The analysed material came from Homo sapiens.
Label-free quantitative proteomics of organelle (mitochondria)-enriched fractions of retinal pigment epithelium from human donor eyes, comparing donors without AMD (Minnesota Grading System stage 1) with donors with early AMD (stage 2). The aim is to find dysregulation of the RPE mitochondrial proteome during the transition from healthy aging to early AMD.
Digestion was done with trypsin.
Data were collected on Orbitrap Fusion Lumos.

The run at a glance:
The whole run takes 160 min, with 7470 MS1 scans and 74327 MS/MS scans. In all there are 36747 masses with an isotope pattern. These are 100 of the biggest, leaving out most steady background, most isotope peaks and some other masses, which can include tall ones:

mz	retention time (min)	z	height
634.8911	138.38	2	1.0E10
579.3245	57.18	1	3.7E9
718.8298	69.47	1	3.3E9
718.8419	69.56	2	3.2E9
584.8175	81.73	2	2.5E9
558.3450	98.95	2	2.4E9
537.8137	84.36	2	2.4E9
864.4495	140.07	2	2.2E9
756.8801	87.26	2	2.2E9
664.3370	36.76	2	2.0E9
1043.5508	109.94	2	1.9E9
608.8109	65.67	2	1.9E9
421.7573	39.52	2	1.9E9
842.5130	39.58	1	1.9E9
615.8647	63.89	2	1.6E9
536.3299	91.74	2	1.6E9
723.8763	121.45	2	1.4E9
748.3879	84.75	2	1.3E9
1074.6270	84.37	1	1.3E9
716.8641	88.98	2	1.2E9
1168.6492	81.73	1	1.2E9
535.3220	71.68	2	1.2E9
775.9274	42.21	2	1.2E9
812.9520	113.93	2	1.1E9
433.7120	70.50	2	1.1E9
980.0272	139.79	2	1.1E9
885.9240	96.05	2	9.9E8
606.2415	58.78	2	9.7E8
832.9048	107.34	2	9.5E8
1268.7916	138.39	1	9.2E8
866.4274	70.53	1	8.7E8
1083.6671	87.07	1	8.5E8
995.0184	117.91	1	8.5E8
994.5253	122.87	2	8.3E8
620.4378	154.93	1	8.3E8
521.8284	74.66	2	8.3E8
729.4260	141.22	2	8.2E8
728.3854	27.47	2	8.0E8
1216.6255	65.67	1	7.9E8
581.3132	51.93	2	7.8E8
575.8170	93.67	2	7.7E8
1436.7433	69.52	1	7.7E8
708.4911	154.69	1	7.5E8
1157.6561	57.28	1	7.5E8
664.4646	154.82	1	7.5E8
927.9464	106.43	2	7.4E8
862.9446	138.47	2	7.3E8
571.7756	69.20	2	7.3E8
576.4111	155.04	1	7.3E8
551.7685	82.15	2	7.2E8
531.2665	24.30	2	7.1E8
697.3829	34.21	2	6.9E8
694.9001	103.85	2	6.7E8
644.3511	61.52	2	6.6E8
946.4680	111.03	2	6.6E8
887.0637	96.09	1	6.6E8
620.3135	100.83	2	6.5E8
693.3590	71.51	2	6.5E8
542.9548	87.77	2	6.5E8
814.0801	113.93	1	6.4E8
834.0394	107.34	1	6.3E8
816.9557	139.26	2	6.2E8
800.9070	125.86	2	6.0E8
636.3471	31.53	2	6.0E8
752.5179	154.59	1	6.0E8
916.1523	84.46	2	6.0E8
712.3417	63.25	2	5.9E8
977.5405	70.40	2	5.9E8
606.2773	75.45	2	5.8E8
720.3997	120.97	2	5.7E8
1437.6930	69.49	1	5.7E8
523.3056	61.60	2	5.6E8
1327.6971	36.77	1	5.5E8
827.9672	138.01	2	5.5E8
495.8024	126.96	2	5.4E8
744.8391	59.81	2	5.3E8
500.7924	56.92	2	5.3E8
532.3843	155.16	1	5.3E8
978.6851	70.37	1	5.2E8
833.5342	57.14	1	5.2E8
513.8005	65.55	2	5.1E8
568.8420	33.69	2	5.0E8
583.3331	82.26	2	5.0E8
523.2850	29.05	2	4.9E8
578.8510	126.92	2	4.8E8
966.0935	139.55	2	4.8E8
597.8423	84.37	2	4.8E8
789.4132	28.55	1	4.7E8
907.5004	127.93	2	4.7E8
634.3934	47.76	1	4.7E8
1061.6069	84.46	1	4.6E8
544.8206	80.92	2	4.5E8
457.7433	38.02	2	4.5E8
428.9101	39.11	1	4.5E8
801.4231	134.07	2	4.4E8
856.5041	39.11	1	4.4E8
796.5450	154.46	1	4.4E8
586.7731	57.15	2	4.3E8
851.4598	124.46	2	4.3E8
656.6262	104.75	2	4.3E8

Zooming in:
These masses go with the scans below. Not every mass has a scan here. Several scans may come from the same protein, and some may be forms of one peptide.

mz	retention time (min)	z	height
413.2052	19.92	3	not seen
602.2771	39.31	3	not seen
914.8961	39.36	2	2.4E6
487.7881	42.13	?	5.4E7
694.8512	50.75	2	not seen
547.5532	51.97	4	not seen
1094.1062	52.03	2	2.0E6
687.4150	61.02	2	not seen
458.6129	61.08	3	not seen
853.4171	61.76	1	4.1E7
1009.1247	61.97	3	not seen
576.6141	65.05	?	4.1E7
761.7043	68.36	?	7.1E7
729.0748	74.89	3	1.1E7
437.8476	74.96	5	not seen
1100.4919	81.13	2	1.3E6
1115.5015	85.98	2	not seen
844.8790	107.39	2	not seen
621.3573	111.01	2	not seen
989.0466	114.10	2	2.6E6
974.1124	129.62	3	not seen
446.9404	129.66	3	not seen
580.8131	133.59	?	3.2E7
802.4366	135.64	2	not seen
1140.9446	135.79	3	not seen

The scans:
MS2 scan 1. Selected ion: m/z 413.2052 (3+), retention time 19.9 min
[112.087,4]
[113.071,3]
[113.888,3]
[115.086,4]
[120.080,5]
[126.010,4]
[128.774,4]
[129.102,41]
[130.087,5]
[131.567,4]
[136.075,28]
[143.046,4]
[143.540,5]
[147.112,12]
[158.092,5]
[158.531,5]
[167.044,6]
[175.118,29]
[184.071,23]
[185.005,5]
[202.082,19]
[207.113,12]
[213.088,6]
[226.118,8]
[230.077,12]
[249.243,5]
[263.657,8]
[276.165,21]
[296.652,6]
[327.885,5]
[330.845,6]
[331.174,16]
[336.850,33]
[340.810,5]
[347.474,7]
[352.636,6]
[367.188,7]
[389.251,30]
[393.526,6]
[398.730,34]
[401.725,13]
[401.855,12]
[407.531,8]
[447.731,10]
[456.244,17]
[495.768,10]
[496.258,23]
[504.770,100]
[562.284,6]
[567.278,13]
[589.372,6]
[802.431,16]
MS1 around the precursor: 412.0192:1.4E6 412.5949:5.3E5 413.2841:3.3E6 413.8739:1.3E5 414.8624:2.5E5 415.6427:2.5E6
Peak annotations: y1 175.118, y2 276.165, y3 389.251, y4^2 263.657, y6^2 398.730, y7^2 456.244, y8^2 504.770, y8^3 336.850, y9^2 562.284, b2 230.077, y1-17 158.092, y7-17^2 447.731, y8-18^2 495.768, y8-17^2 496.258, a2 202.082, precursor-17^3 407.531, internal-DP 213.088, R-17 immonium 112.087
Suggested sequence: NDPDRNHLTR
Match confidence: 0.99
Other candidates: none found
Protein: Basigin (BSG, P35613)

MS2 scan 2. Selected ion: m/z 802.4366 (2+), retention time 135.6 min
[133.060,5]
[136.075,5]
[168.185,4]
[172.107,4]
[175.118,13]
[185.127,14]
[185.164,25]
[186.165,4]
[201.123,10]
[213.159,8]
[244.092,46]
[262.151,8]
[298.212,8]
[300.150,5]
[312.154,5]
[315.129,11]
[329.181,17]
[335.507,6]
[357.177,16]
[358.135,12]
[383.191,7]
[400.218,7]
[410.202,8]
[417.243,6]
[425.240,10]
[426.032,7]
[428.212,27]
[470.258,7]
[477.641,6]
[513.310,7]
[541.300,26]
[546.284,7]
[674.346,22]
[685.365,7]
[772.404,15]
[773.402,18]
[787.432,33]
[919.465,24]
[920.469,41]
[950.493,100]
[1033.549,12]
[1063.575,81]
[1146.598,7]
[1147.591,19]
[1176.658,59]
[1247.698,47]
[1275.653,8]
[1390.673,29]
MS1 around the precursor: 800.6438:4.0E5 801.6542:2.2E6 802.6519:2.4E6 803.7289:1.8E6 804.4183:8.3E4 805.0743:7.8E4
Peak annotations: y1 175.118, y3 417.243, y4 546.284, y5 674.346, y6 787.432, y7 950.493, y8 1063.575, y9 1176.658, y10 1247.698, b3 244.092, b4 357.177, b5 428.212, b6 541.300, y3-17 400.218, b5-18 410.202, a4 329.181, internal-IA 185.127, internal-IAL 298.212, Y immonium 136.075
Suggested sequence: AGDIALLYLQEIER
Match confidence: 0.99
Other candidates: none found
Protein: Tetratricopeptide repeat protein 7B (TTC7B, Q86TV6)

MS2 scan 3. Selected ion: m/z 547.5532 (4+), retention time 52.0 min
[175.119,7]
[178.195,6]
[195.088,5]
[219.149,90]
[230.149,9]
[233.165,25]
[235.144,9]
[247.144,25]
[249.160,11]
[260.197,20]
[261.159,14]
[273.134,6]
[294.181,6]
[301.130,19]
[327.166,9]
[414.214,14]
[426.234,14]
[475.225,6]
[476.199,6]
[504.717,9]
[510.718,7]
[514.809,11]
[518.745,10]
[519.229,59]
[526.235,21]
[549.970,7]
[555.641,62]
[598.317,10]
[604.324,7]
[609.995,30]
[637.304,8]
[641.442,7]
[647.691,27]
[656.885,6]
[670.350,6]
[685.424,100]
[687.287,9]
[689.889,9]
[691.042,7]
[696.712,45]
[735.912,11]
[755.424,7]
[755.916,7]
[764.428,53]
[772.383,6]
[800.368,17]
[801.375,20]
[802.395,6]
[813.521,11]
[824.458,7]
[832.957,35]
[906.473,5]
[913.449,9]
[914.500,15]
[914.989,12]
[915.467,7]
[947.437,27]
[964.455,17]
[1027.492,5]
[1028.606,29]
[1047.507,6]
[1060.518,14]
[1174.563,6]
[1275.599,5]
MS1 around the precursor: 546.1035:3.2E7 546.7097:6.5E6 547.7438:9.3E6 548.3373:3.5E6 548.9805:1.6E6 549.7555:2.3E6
Peak annotations: y2 260.197, y6 685.424, y7 813.521, y9 1028.606, y9^2 514.809, y12^2 656.885, y14^2 735.912, y15^2 764.428, y16^2 832.957, y16^3 555.641, y17^3 609.995, y18^3 647.691, y19^3 696.712, b2 247.144, y15-18^2 755.424, y15-17^2 755.916, a2 219.149, internal-HG 195.088, internal-TK 230.149, internal-FI-28 233.165, internal-FI 261.159, internal-YH-28 273.134, internal-YH 301.130, internal-PTQ 327.166, internal-IYH 414.214, internal-PTQV 426.234
Suggested sequence: VFIYHGSANGINTKPTQVLK
Match confidence: 0.99
Other candidates: none found
Protein: Integrin alpha-6 (ITGA6, P23229)

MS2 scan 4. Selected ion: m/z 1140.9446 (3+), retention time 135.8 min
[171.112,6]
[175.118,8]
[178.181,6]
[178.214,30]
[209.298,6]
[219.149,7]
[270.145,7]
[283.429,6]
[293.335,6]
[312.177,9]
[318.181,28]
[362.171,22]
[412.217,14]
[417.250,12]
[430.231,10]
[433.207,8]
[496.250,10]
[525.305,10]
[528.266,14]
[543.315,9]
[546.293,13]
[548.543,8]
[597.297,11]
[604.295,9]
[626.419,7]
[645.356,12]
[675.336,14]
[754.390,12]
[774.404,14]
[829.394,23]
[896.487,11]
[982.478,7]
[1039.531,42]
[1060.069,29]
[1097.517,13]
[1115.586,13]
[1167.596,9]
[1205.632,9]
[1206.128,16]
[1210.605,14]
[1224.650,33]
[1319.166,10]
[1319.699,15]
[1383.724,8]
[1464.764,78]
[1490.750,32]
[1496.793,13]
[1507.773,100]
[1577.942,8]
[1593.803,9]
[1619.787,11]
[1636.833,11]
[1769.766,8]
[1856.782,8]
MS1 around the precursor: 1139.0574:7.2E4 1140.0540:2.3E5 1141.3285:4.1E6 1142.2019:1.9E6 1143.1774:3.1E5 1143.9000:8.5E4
Peak annotations: y1 175.118, y2 312.177, y6 829.394, y8 1039.531, y10 1224.650, y19^2 1060.069, y21^2 1205.632, b5 430.231, b6 543.315, y20-17^2 1115.586, b3-18 270.145, b5-18 412.217, b6-18 525.305, y21^2 iso1 1206.128
Suggested sequence: STVAALLQNLYQPTGGQLLLDGKPLPQYEHR
Match confidence: 0.90
Other candidates: none found
Protein: Antigen peptide transporter 1 (TAP1, Q03518)

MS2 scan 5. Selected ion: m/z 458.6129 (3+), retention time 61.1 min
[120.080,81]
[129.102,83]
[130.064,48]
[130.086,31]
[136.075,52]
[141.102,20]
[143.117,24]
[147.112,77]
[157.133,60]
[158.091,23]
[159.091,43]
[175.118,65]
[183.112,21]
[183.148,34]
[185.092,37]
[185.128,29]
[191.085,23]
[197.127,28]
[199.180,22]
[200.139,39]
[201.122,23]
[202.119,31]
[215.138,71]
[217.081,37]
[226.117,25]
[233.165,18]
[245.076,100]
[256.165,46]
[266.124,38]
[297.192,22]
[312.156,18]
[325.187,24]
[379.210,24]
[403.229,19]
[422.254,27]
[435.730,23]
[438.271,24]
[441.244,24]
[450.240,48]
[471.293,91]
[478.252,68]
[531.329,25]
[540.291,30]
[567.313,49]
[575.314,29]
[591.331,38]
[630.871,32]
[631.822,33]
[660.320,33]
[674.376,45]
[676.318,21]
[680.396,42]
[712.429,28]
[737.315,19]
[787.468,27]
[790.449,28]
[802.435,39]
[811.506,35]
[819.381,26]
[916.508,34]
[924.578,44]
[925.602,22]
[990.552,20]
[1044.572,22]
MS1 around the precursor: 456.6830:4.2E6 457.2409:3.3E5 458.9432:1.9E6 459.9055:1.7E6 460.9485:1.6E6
Peak annotations: y1 147.112, y5 471.293, y7 712.429, y8 811.506, y9 924.578, y10^2 531.329, y13^2 630.871, b2 185.128, b3 256.165, b5 450.240, b8 790.449, y1-18 129.102, y1-17 130.086, a2 157.133, internal-PAG 226.117, internal-AGH 266.124, internal-PAGV 325.187, internal-AGHL 379.210, internal-VQLP 438.271
Suggested sequence: LAAGHLVQLPAGVK
Match confidence: 0.99
Other candidates: none found
Protein: Lanosterol 14-alpha demethylase (CYP51A1, Q16850)

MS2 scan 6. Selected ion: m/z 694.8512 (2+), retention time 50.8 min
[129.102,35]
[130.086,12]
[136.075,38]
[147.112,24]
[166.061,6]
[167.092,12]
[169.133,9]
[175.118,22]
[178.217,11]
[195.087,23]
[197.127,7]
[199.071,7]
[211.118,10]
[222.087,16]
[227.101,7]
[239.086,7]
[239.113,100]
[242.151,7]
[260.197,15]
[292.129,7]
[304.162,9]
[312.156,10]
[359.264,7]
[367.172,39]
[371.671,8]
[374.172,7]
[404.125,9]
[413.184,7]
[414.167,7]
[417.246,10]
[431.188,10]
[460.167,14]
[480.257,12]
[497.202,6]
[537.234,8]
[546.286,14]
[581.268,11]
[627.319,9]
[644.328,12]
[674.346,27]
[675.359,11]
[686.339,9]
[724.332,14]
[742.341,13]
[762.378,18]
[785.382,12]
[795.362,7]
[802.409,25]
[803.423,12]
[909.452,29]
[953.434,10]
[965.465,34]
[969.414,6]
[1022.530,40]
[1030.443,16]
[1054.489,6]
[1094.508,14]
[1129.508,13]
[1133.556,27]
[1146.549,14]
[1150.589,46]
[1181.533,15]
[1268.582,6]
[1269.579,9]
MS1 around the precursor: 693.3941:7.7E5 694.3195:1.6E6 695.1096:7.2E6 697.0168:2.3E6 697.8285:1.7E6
Peak annotations: y1 147.112, y2 260.197, y3 359.264, y6 762.378, y7 909.452, y8 1022.530, y9 1150.589, y10^2 644.328, b2 239.113, b3 367.172, b4 480.257, b5 627.319, b8 1030.443, b9 1129.508, y1-18 129.102, y1-17 130.086, y9-17 1133.556, a2 211.118, precursor-17^2 686.339, internal-QL 242.151, internal-C(cam)QD 404.125
Suggested sequence: THQLFC(cam)QDVLK
Match confidence: 0.99
Other candidates: none found
Protein: UDP-glucose:glycoprotein glucosyltransferase 2 (UGGT2, Q9NYU1)
Probable co-eluting peptide: QTSGGPVDASSEYQQELER [z=3] - y1 175.118, y2 304.162, y3 417.246, b5 431.188, y4 546.286, y5 674.346, y6 802.409, y7 965.465, y8 1094.508

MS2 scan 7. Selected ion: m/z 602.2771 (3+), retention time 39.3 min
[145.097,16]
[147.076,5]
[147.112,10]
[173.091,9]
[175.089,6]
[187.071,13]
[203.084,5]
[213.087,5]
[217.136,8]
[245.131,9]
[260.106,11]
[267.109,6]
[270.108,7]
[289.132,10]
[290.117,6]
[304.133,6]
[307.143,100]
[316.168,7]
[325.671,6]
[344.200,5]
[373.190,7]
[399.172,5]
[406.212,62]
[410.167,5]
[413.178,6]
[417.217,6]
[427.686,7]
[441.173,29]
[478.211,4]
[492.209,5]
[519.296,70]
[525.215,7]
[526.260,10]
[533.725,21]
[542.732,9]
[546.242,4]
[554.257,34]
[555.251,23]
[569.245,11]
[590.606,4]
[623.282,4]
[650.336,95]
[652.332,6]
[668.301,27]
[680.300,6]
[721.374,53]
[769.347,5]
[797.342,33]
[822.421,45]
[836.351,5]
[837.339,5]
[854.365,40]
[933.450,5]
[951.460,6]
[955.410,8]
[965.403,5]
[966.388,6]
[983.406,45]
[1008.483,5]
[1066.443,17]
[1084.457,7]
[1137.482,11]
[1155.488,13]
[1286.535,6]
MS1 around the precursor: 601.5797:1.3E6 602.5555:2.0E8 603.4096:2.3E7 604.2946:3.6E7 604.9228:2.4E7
Peak annotations: y1 147.112, y2 307.143, y3 406.212, y4 519.296, y5 650.336, y5^2 325.671, y6 721.374, y7 822.421, y8 951.460, y9 1008.483, b4 441.173, b5 554.257, b6 668.301, b7 797.342, b7^2 399.172, b8 854.365, b8^2 427.686, b9 983.406, b9^2 492.209, b10 1084.457, b10^2 542.732, b11 1155.488, b12 1286.535, y2-18 289.132, y2-17 290.117, y8-18 933.450, b8-18 836.351, b8-17 837.339, b9-18 965.403, b9-17 966.388, b10-18 1066.443, b10-18^2 533.725, b11-18 1137.482, b11-18^2 569.245, a2 147.076, a4 413.178, a5 526.260, a7 769.347, a9 955.410, internal-TA-28 145.097, internal-TA 173.091, internal-AM-28 175.089, internal-EG 187.071, internal-AM 203.084, internal-ML-28 217.136, internal-ML 245.131, internal-VC(cam) 260.106, internal-EH 267.109, internal-TAM 304.133, internal-AML 316.168, internal-MLV 344.200, internal-LVC(cam) 373.190, internal-TAML 417.217
Suggested sequence: SSEHINEGETAMLVC(cam)K
Match confidence: 0.99
Other candidates: none found
Protein: Basigin (BSG, P35613)

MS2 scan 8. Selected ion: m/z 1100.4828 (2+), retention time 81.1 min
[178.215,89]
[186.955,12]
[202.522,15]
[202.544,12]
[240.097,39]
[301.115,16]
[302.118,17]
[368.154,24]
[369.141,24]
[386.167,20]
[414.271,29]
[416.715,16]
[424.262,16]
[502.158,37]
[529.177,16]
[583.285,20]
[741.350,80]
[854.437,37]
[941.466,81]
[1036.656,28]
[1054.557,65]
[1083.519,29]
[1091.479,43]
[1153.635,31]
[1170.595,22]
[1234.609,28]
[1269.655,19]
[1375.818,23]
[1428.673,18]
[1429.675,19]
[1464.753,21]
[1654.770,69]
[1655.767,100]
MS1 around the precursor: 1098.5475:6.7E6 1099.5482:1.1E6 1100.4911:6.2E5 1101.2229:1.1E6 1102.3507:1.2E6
Peak annotations: y5 583.285, y7 741.350, y8 854.437, y9 941.466, y10 1054.557, y11 1153.635, y13 1428.673, y15 1654.770, b3 386.167, b2-17 240.097, b3-18 368.154, b3-17 369.141, b4-17 529.177, precursor-18^2 1091.479, internal-PEC(cam)D 502.158, y13 iso1 1429.675, y15 iso1 1655.767
Suggested sequence: QQEC(cam)PEC(cam)DVLSLGTYSASR
Match confidence: 0.99
Other candidates: none found
Protein: Alpha-1,6-mannosyl-glycoprotein 2-beta-N-acetylglucosaminyltransferase (MGAT2, Q10469)

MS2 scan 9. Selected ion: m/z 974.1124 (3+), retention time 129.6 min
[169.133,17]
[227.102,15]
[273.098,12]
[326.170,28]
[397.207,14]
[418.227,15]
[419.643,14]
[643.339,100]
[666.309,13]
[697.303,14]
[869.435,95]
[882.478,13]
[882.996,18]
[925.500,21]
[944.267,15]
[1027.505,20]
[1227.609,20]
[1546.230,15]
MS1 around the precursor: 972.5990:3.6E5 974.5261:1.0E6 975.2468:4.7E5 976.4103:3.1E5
Peak annotations: y4 418.227, y7 643.339, y9 869.435, y11 1027.505, internal-PE 227.102, internal-PVE 326.170, internal-PVEA 397.207
Suggested sequence: WNSNDFIDAFASPVEAEGTPEPGAEAAK
Match confidence: 0.60
Other candidates: none found
Protein: Membrane-associated phosphatidylinositol transfer protein 1 (PITPNM1, O00562), if the peptide is right

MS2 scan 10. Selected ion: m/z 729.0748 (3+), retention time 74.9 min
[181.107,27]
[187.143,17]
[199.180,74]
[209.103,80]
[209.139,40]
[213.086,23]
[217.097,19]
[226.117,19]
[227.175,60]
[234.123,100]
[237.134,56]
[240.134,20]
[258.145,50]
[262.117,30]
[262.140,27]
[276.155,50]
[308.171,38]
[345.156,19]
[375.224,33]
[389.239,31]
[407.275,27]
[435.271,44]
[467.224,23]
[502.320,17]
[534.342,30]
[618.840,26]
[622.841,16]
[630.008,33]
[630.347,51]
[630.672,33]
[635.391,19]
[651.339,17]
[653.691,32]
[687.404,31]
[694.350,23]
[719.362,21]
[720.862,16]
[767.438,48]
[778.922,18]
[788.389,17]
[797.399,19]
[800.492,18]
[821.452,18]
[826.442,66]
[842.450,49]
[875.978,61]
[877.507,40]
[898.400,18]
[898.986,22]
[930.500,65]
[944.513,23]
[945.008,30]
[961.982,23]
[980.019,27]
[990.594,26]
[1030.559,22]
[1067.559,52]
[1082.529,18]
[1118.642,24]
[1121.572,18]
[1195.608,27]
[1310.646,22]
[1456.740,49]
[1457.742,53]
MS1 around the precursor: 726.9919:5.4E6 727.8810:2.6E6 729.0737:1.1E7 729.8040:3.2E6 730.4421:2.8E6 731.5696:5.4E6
Peak annotations: y2 276.155, y3 389.239, y4 502.320, y6 767.438, y7 930.500, y8 1067.559, y9 1195.608, y13^2 826.442, y14^2 875.978, y15^2 944.513, y15^3 630.008, y16^2 980.019, b2 227.175, b4 435.271, b5 534.342, b6 635.391, b8 877.507, b9 990.594, b10 1118.642, b14^2 842.450, b15^2 898.986, y2-18 258.145, y6-18^2 375.224, a2 199.180, a4 407.275, internal-AH-28 181.107, internal-AH 209.103, internal-HV-28 209.139, internal-HV 237.134, internal-AHV 308.171, y15^3 iso1 630.347, y15^2 iso1 945.008
Suggested sequence: LLAHVTLELQHYHQLLEK
Match confidence: 0.99
Other candidates: none found
Protein: Methionine--tRNA ligase, cytoplasmic (MARS1, P56192)

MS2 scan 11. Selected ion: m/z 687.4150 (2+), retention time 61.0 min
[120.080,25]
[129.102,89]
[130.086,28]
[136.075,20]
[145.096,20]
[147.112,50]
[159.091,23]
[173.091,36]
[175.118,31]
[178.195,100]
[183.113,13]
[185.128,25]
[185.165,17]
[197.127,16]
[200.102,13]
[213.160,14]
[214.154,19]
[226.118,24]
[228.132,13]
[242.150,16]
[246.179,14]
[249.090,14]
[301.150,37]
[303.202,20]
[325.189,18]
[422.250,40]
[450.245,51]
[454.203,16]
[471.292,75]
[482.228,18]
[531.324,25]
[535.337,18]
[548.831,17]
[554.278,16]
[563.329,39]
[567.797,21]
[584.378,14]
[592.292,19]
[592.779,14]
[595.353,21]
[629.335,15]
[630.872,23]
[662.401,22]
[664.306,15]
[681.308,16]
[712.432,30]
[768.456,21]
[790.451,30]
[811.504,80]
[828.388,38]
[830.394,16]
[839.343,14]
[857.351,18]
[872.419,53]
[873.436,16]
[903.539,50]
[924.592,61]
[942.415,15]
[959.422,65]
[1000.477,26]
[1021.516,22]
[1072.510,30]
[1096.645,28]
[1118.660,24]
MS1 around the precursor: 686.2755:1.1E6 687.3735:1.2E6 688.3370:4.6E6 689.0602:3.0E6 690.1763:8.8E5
Same neutral mass as scan 5, at another charge and at about the same time. Recurring here: that scan's b8, y1, y5, y7, y8, y9, y10^2 and y13^2.
Peak annotations: y1 147.112, y2 246.179, y3 303.202, y5 471.292, y6 584.378, y7 712.432, y8 811.504, y9 924.592, y10^2 531.324, y11 1118.660, y12^2 595.353, y13^2 630.872, b2 185.128, b5 450.245, b6 563.329, b7 662.401, b8 790.451, b9 903.539, y1-18 129.102, y1-17 130.086, a5 422.250, a6 535.337, internal-AAG 200.102, internal-PAG 226.118, internal-AGV 228.132
Suggested sequence: LAAGHLVQLPAGVK
Match confidence: 0.99
Other candidates: none found
Protein: Lanosterol 14-alpha demethylase (CYP51A1, Q16850)

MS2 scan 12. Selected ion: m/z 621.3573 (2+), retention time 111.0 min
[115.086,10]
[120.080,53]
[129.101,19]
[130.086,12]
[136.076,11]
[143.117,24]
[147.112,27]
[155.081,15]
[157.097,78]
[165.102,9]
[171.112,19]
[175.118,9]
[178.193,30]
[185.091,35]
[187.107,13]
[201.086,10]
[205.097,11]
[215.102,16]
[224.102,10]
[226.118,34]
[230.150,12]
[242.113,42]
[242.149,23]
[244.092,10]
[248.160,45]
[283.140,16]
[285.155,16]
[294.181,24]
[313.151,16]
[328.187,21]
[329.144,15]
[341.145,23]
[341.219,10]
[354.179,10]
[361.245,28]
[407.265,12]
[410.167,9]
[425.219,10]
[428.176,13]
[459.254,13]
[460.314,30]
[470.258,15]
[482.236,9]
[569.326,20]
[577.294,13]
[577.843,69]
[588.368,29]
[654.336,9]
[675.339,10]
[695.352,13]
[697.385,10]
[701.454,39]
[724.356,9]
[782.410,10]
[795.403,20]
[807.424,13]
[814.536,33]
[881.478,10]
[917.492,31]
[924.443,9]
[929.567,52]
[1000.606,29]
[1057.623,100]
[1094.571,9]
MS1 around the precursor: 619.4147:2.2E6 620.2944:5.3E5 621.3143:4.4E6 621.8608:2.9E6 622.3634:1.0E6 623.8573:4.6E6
Peak annotations: y1 147.112, y2 248.160, y3 361.245, y4 460.314, y5 588.368, y6 701.454, y7 814.536, y8 929.567, y9 1000.606, y10 1057.623, y11^2 577.843, b2 185.091, b3 242.113, b4 313.151, b5 428.176, b7 654.336, b8 782.410, b9 881.478, y1-18 129.101, y1-17 130.086, y2-18 230.150, y11-17^2 569.326, b3-18 224.102, b5-18 410.167, a2 157.097, a4 285.155, internal-PG 155.081, internal-PGA 226.118, internal-LQ 242.149, internal-GAD 244.092, internal-PGAD 341.145, internal-LQV 341.219, internal-DLLQ 470.258
Suggested sequence: SPGADLLQVLTK
Match confidence: 0.99
Other candidates: none found
Protein: Triokinase/FMN cyclase (TKFC, Q3LXA3)

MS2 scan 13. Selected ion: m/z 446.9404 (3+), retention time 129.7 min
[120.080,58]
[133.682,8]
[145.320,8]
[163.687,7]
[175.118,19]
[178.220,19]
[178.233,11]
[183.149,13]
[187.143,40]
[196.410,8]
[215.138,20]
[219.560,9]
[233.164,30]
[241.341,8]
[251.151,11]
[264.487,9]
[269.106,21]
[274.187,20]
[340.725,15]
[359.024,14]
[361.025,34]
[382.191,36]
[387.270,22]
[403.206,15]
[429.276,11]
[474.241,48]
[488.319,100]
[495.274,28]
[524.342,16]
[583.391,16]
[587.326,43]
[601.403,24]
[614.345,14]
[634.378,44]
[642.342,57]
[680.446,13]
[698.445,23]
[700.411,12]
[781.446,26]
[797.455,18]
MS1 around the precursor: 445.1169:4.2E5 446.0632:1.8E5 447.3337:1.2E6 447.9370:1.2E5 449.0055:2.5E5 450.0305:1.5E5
Peak annotations: y1 175.118, y3 403.206, y4 474.241, y5 587.326, y6 700.411, y7 797.455, b2 215.138, b4 429.276, b5-18 524.342, a2 187.143
Suggested sequence: TLTLLPLLANNR
Match confidence: 0.99
Other candidates: none found
Protein: S-arrestin (SAG, P10523)
Probable co-eluting peptide: MHLLFPLTLVR [z=3] - b2 269.106, y2 274.187, b3 382.191, y3 387.270, y4 488.319, b4 495.274, y5 601.403, b5 642.342

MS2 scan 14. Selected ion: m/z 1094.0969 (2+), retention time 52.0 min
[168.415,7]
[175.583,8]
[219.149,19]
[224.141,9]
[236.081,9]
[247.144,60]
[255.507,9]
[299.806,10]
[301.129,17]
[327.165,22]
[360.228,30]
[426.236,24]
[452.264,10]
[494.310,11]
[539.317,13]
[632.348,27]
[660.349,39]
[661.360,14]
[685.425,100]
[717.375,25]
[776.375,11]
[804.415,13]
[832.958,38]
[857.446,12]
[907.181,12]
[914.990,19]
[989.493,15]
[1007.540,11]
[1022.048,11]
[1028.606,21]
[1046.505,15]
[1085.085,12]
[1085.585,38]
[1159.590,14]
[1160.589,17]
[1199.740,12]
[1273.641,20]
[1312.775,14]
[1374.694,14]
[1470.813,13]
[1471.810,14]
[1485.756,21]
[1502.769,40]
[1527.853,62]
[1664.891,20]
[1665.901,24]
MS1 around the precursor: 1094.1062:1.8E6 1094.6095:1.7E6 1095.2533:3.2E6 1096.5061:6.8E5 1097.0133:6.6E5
The same neutral mass as scan 3, in a different charge state and at about the same time. Shared peaks include that scan's b2, y6, y9 and y16^2.
Peak annotations: y6 685.425, y9 1028.606, y12 1312.775, y14 1470.813, y15 1527.853, y16 1664.891, y16^2 832.958, b2 247.144, b3 360.228, b5 660.349, b6 717.375, b7 804.415, b9 989.493, b10 1046.505, b11 1159.590, b12 1273.641, b13 1374.694, b14 1502.769, b8-18 857.446, b14-17 1485.756, a2 219.149, precursor-18^2 1085.085, precursor-17^2 1085.585, internal-YH 301.129, internal-PTQ 327.165, internal-PTQV 426.236, internal-PTQVL 539.317, b11 iso1 1160.589, y14 iso1 1471.810, y16 iso1 1665.901
Suggested sequence: VFIYHGSANGINTKPTQVLK
Match confidence: 0.99
Other candidates: none found
Protein: Integrin alpha-6 (ITGA6, P23229)

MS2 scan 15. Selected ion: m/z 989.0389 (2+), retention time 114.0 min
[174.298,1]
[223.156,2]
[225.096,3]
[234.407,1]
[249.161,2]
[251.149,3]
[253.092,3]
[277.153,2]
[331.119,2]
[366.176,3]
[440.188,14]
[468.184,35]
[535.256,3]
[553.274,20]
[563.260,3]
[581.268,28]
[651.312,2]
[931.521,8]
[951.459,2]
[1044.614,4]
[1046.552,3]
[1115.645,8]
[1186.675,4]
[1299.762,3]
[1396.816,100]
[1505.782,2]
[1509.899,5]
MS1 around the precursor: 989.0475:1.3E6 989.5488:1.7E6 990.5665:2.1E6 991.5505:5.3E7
Peak annotations: y9 931.521, y10 1044.614, y11 1115.645, y12 1186.675, y13 1299.762, y14 1396.816, y15 1509.899, b4 468.184, b5 581.268, b5-18 563.260, a4 440.188, a5 553.274, internal-HI-28 223.156, internal-DH-28 225.096, internal-HI 251.149, internal-DH 253.092, internal-DHI 366.176
Suggested sequence: SQDHIPLAALPLLATSSSR
Match confidence: 0.90
Other candidates: none found
Protein: Membrane-associated phosphatidylinositol transfer protein 1 (PITPNM1, O00562)

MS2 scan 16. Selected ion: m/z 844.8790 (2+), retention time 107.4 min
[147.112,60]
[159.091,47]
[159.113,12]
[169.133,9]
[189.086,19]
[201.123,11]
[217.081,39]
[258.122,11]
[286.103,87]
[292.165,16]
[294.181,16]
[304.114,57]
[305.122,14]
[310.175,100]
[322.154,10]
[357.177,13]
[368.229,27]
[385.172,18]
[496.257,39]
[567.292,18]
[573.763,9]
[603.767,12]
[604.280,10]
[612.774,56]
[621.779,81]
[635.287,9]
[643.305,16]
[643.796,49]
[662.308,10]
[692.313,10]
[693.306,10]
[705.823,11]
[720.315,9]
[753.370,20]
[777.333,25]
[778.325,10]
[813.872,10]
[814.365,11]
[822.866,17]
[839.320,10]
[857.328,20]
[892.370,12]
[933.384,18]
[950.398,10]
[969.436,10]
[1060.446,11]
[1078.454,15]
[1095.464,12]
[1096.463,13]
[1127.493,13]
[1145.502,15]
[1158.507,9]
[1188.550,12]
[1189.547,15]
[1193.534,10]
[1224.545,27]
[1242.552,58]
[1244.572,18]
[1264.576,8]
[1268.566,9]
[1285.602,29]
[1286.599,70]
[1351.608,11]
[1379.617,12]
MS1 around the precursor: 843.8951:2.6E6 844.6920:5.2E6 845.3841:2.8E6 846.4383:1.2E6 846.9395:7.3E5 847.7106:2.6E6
Peak annotations: y1 147.112, y2 310.175, y3 496.257, y4 567.292, y5 753.370, y6 892.370, y9 1189.547, y10 1286.599, y10^2 643.796, b2 217.081, b3 304.114, y2-18 292.165, y10-18 1268.566, y10-17^2 635.287, b3-18 286.103, b4-18 385.172, a2 189.086, internal-VT 201.123, internal-WA 258.122, internal-VPP 294.181, W immonium 159.091
Suggested sequence: SESVPPVTDWAWYK with an aluminium ion in place of three protons (+23.958 Da); the site is not settled
Match confidence: 0.90
Other candidates: none found
Protein: Basigin (BSG, P35613)

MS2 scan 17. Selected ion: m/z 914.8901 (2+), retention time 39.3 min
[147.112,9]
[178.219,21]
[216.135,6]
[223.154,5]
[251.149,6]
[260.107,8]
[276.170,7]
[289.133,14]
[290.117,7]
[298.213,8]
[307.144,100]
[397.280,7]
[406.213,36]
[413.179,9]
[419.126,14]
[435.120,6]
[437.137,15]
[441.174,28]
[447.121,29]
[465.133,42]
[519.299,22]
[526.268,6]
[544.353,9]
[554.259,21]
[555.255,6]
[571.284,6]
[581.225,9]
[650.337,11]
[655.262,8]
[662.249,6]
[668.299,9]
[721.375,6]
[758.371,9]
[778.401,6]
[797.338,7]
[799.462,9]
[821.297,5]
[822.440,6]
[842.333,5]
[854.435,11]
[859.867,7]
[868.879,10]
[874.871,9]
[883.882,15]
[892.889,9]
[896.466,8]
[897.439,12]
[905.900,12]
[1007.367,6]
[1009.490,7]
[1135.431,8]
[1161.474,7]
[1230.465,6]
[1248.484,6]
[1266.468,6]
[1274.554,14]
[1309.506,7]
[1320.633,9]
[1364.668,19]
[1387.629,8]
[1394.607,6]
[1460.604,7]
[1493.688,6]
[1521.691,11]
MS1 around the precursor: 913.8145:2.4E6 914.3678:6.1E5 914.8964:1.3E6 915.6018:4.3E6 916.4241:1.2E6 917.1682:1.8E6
Compared with scan 7, this peptide measures about 23.96 Da heavier. The peaks in common include that scan's b6, b7, y1, y2, y3, y4, y5 and y6. Shifted by that mass: scan 7's b9 to 1007.367.
Peak annotations: y1 147.112, y2 307.144, y3 406.213, y4 519.299, y5 650.337, y6 721.375, b4 441.174, b5 554.259, b6 668.299, b7 797.338, b9 1007.367, y2-18 289.133, y2-17 290.117, b11-18^2 581.225, a4 413.179
Suggested sequence: SSEHINEGETAMLVC(cam)K with an aluminium ion in place of three protons (+23.958 Da) (unlocalised)
Match confidence: 0.90
Other candidates: none found
Protein: Basigin (BSG, P35613)

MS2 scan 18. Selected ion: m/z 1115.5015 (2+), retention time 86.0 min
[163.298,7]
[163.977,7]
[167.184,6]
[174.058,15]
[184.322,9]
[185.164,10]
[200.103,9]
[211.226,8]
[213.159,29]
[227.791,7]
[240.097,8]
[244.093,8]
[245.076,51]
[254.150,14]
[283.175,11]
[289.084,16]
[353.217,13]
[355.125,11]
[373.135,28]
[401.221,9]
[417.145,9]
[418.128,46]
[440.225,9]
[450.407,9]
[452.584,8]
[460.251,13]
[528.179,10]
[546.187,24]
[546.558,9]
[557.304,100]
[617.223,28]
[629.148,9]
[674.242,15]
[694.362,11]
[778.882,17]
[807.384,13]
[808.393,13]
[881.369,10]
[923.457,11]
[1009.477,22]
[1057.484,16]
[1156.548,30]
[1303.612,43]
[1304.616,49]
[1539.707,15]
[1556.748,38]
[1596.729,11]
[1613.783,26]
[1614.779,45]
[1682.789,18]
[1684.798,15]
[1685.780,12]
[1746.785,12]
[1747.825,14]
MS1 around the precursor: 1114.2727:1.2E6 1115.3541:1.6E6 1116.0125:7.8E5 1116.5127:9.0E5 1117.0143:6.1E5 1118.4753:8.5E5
Peak annotations: y6 460.251, y7 557.304, y8 694.362, y9 808.393, y11 1009.477, y12 1156.548, y13 1303.612, y16 1556.748, y16^2 778.882, y17 1613.783, y17^2 807.384, y18 1684.798, b1 174.058, b2 289.084, b3 418.128, b4 546.187, b5 617.223, b6 674.242, y17-17 1596.729, b4-18 528.179, internal-QA 200.103, internal-DE 245.076, internal-PGV 254.150, internal-DEQ-18 355.125, internal-DEQ 373.135, y13 iso1 1304.616, y17 iso1 1614.779
Suggested sequence: (ac)-MDEQAGPGVFFSNNHPGAGGAK
Match confidence: 0.99
Other candidates: none found
Protein: Striatin (STRN, O43815)

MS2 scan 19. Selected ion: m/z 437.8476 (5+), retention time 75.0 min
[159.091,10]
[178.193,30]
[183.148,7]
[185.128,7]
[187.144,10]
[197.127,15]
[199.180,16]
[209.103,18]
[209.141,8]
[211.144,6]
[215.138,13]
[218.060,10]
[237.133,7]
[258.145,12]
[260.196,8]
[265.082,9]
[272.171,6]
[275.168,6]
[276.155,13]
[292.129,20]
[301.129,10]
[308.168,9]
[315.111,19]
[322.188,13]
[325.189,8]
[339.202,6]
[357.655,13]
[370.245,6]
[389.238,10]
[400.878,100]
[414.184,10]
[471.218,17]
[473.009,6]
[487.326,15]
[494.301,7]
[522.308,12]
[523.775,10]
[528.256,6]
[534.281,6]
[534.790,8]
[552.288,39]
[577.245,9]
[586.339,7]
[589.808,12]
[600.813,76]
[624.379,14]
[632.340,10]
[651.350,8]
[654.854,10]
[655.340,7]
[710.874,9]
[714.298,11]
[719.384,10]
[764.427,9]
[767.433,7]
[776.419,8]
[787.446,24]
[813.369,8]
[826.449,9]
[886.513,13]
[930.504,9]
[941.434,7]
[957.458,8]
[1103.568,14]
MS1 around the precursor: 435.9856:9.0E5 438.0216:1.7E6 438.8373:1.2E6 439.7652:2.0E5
Same neutral mass as scan 10, at another charge and at about the same time. Recurring here: scan 10's y2, y3, y6, y7 and y13^2.
Peak annotations: y2 276.155, y3 389.238, y6 767.433, y7 930.504, y8^2 534.281, y10^2 654.854, y11^2 719.384, y13^2 826.449, y2-18 258.145, y9-17^2 589.808, y11-17^2 710.874, a2 199.180
Suggested sequence: LLAHVTLELQHYHQLLEK
Match confidence: 0.90
Other candidates: none found
Protein: Methionine--tRNA ligase, cytoplasmic (MARS1, P56192)

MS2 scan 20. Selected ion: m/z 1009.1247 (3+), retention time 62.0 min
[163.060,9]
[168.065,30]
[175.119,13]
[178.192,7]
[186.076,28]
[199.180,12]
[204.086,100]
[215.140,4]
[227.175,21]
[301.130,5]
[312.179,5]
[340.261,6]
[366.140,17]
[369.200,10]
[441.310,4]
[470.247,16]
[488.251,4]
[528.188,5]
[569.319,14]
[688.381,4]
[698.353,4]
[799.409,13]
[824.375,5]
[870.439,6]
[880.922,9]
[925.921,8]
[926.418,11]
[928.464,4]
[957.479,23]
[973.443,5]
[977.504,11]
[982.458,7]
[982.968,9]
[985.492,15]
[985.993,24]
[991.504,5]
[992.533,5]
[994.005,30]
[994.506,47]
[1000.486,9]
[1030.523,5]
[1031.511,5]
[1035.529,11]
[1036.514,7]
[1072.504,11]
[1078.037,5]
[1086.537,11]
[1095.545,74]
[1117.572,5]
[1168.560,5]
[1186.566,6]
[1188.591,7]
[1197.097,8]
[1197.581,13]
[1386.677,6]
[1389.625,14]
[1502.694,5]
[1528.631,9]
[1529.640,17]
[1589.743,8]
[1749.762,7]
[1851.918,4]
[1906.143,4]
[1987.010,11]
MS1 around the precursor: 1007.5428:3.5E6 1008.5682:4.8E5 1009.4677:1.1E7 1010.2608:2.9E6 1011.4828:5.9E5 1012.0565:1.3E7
Peak annotations: y1 175.119, y2 312.179, y3 369.200, y4 470.247, y5 569.319, y6 698.353, y7 799.409, y8 870.439, y9 957.479, y10 1072.504, y11 1186.566, y13 1386.677, y15^2 824.375, y16^2 880.922, b2 227.175, b3 340.261, b4 441.310, b6 688.381, b9 1030.523, b10 1117.572, b11 1188.591, y14-17 1529.640, y17-18^2 928.464, a2 199.180, HexNAc-2H2O oxonium 168.065, HexNAc-H2O oxonium 186.076, HexNAc oxonium 204.086, HexHexNAc oxonium 366.140, Hex2HexNAc oxonium 528.188, Y0^2 994.005, Y1^2 1095.545, Y1+Fuc^2 1168.560, Y2^2 1197.097, Y0 1987.010, internal-LT 215.140, Y0^2 iso1 994.506
Suggested sequence: ILLTC(cam)SLN(HexNAc2Hex3Fuc1)DSATEVTGHR
Match confidence: 0.90
Other candidates: none found
Protein: Basigin (BSG, P35613)

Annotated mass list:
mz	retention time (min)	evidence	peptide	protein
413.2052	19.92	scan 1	NDPDRNHLTR	BSG
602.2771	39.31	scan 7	SSEHINEGETAMLVC(cam)K	BSG
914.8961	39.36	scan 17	SSEHINEGETAMLVC(cam)K and an aluminium ion in place of three protons (+23.958 Da), position not fixed by the fragments	BSG
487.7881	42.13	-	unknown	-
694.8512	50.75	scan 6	THQLFC(cam)QDVLK	UGGT2
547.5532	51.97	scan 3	VFIYHGSANGINTKPTQVLK	ITGA6
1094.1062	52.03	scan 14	VFIYHGSANGINTKPTQVLK	ITGA6
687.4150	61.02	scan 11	LAAGHLVQLPAGVK	CYP51A1
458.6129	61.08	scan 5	LAAGHLVQLPAGVK	CYP51A1
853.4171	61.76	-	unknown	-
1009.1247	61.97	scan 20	ILLTC(cam)SLN(HexNAc2Hex3Fuc1)DSATEVTGHR	BSG
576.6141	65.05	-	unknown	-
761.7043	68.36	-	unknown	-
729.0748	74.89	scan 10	LLAHVTLELQHYHQLLEK	MARS1
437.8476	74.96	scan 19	LLAHVTLELQHYHQLLEK	MARS1
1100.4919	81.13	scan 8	QQEC(cam)PEC(cam)DVLSLGTYSASR	MGAT2
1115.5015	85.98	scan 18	(ac)-MDEQAGPGVFFSNNHPGAGGAK	STRN
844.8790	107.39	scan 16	SESVPPVTDWAWYK with an aluminium ion in place of three protons (+23.958 Da); the site is not settled	BSG
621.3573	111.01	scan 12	SPGADLLQVLTK	TKFC
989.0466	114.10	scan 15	SQDHIPLAALPLLATSSSR	PITPNM1
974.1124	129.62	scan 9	WNSNDFIDAFASPVEAEGTPEPGAEAAK (uncertain)	PITPNM1, if the peptide is right
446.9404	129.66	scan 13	TLTLLPLLANNR	SAG
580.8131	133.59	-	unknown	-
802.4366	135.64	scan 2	AGDIALLYLQEIER	TTC7B
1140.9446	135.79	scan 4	STVAALLQNLYQPTGGQLLLDGKPLPQYEHR	TAP1

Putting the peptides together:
- Scans 1, 7, 16, 17 and 20: 4 peptides of Basigin (BSG, P35613). These scans cover residues 112-121, 153-170 and 228-257 of its 385 residues.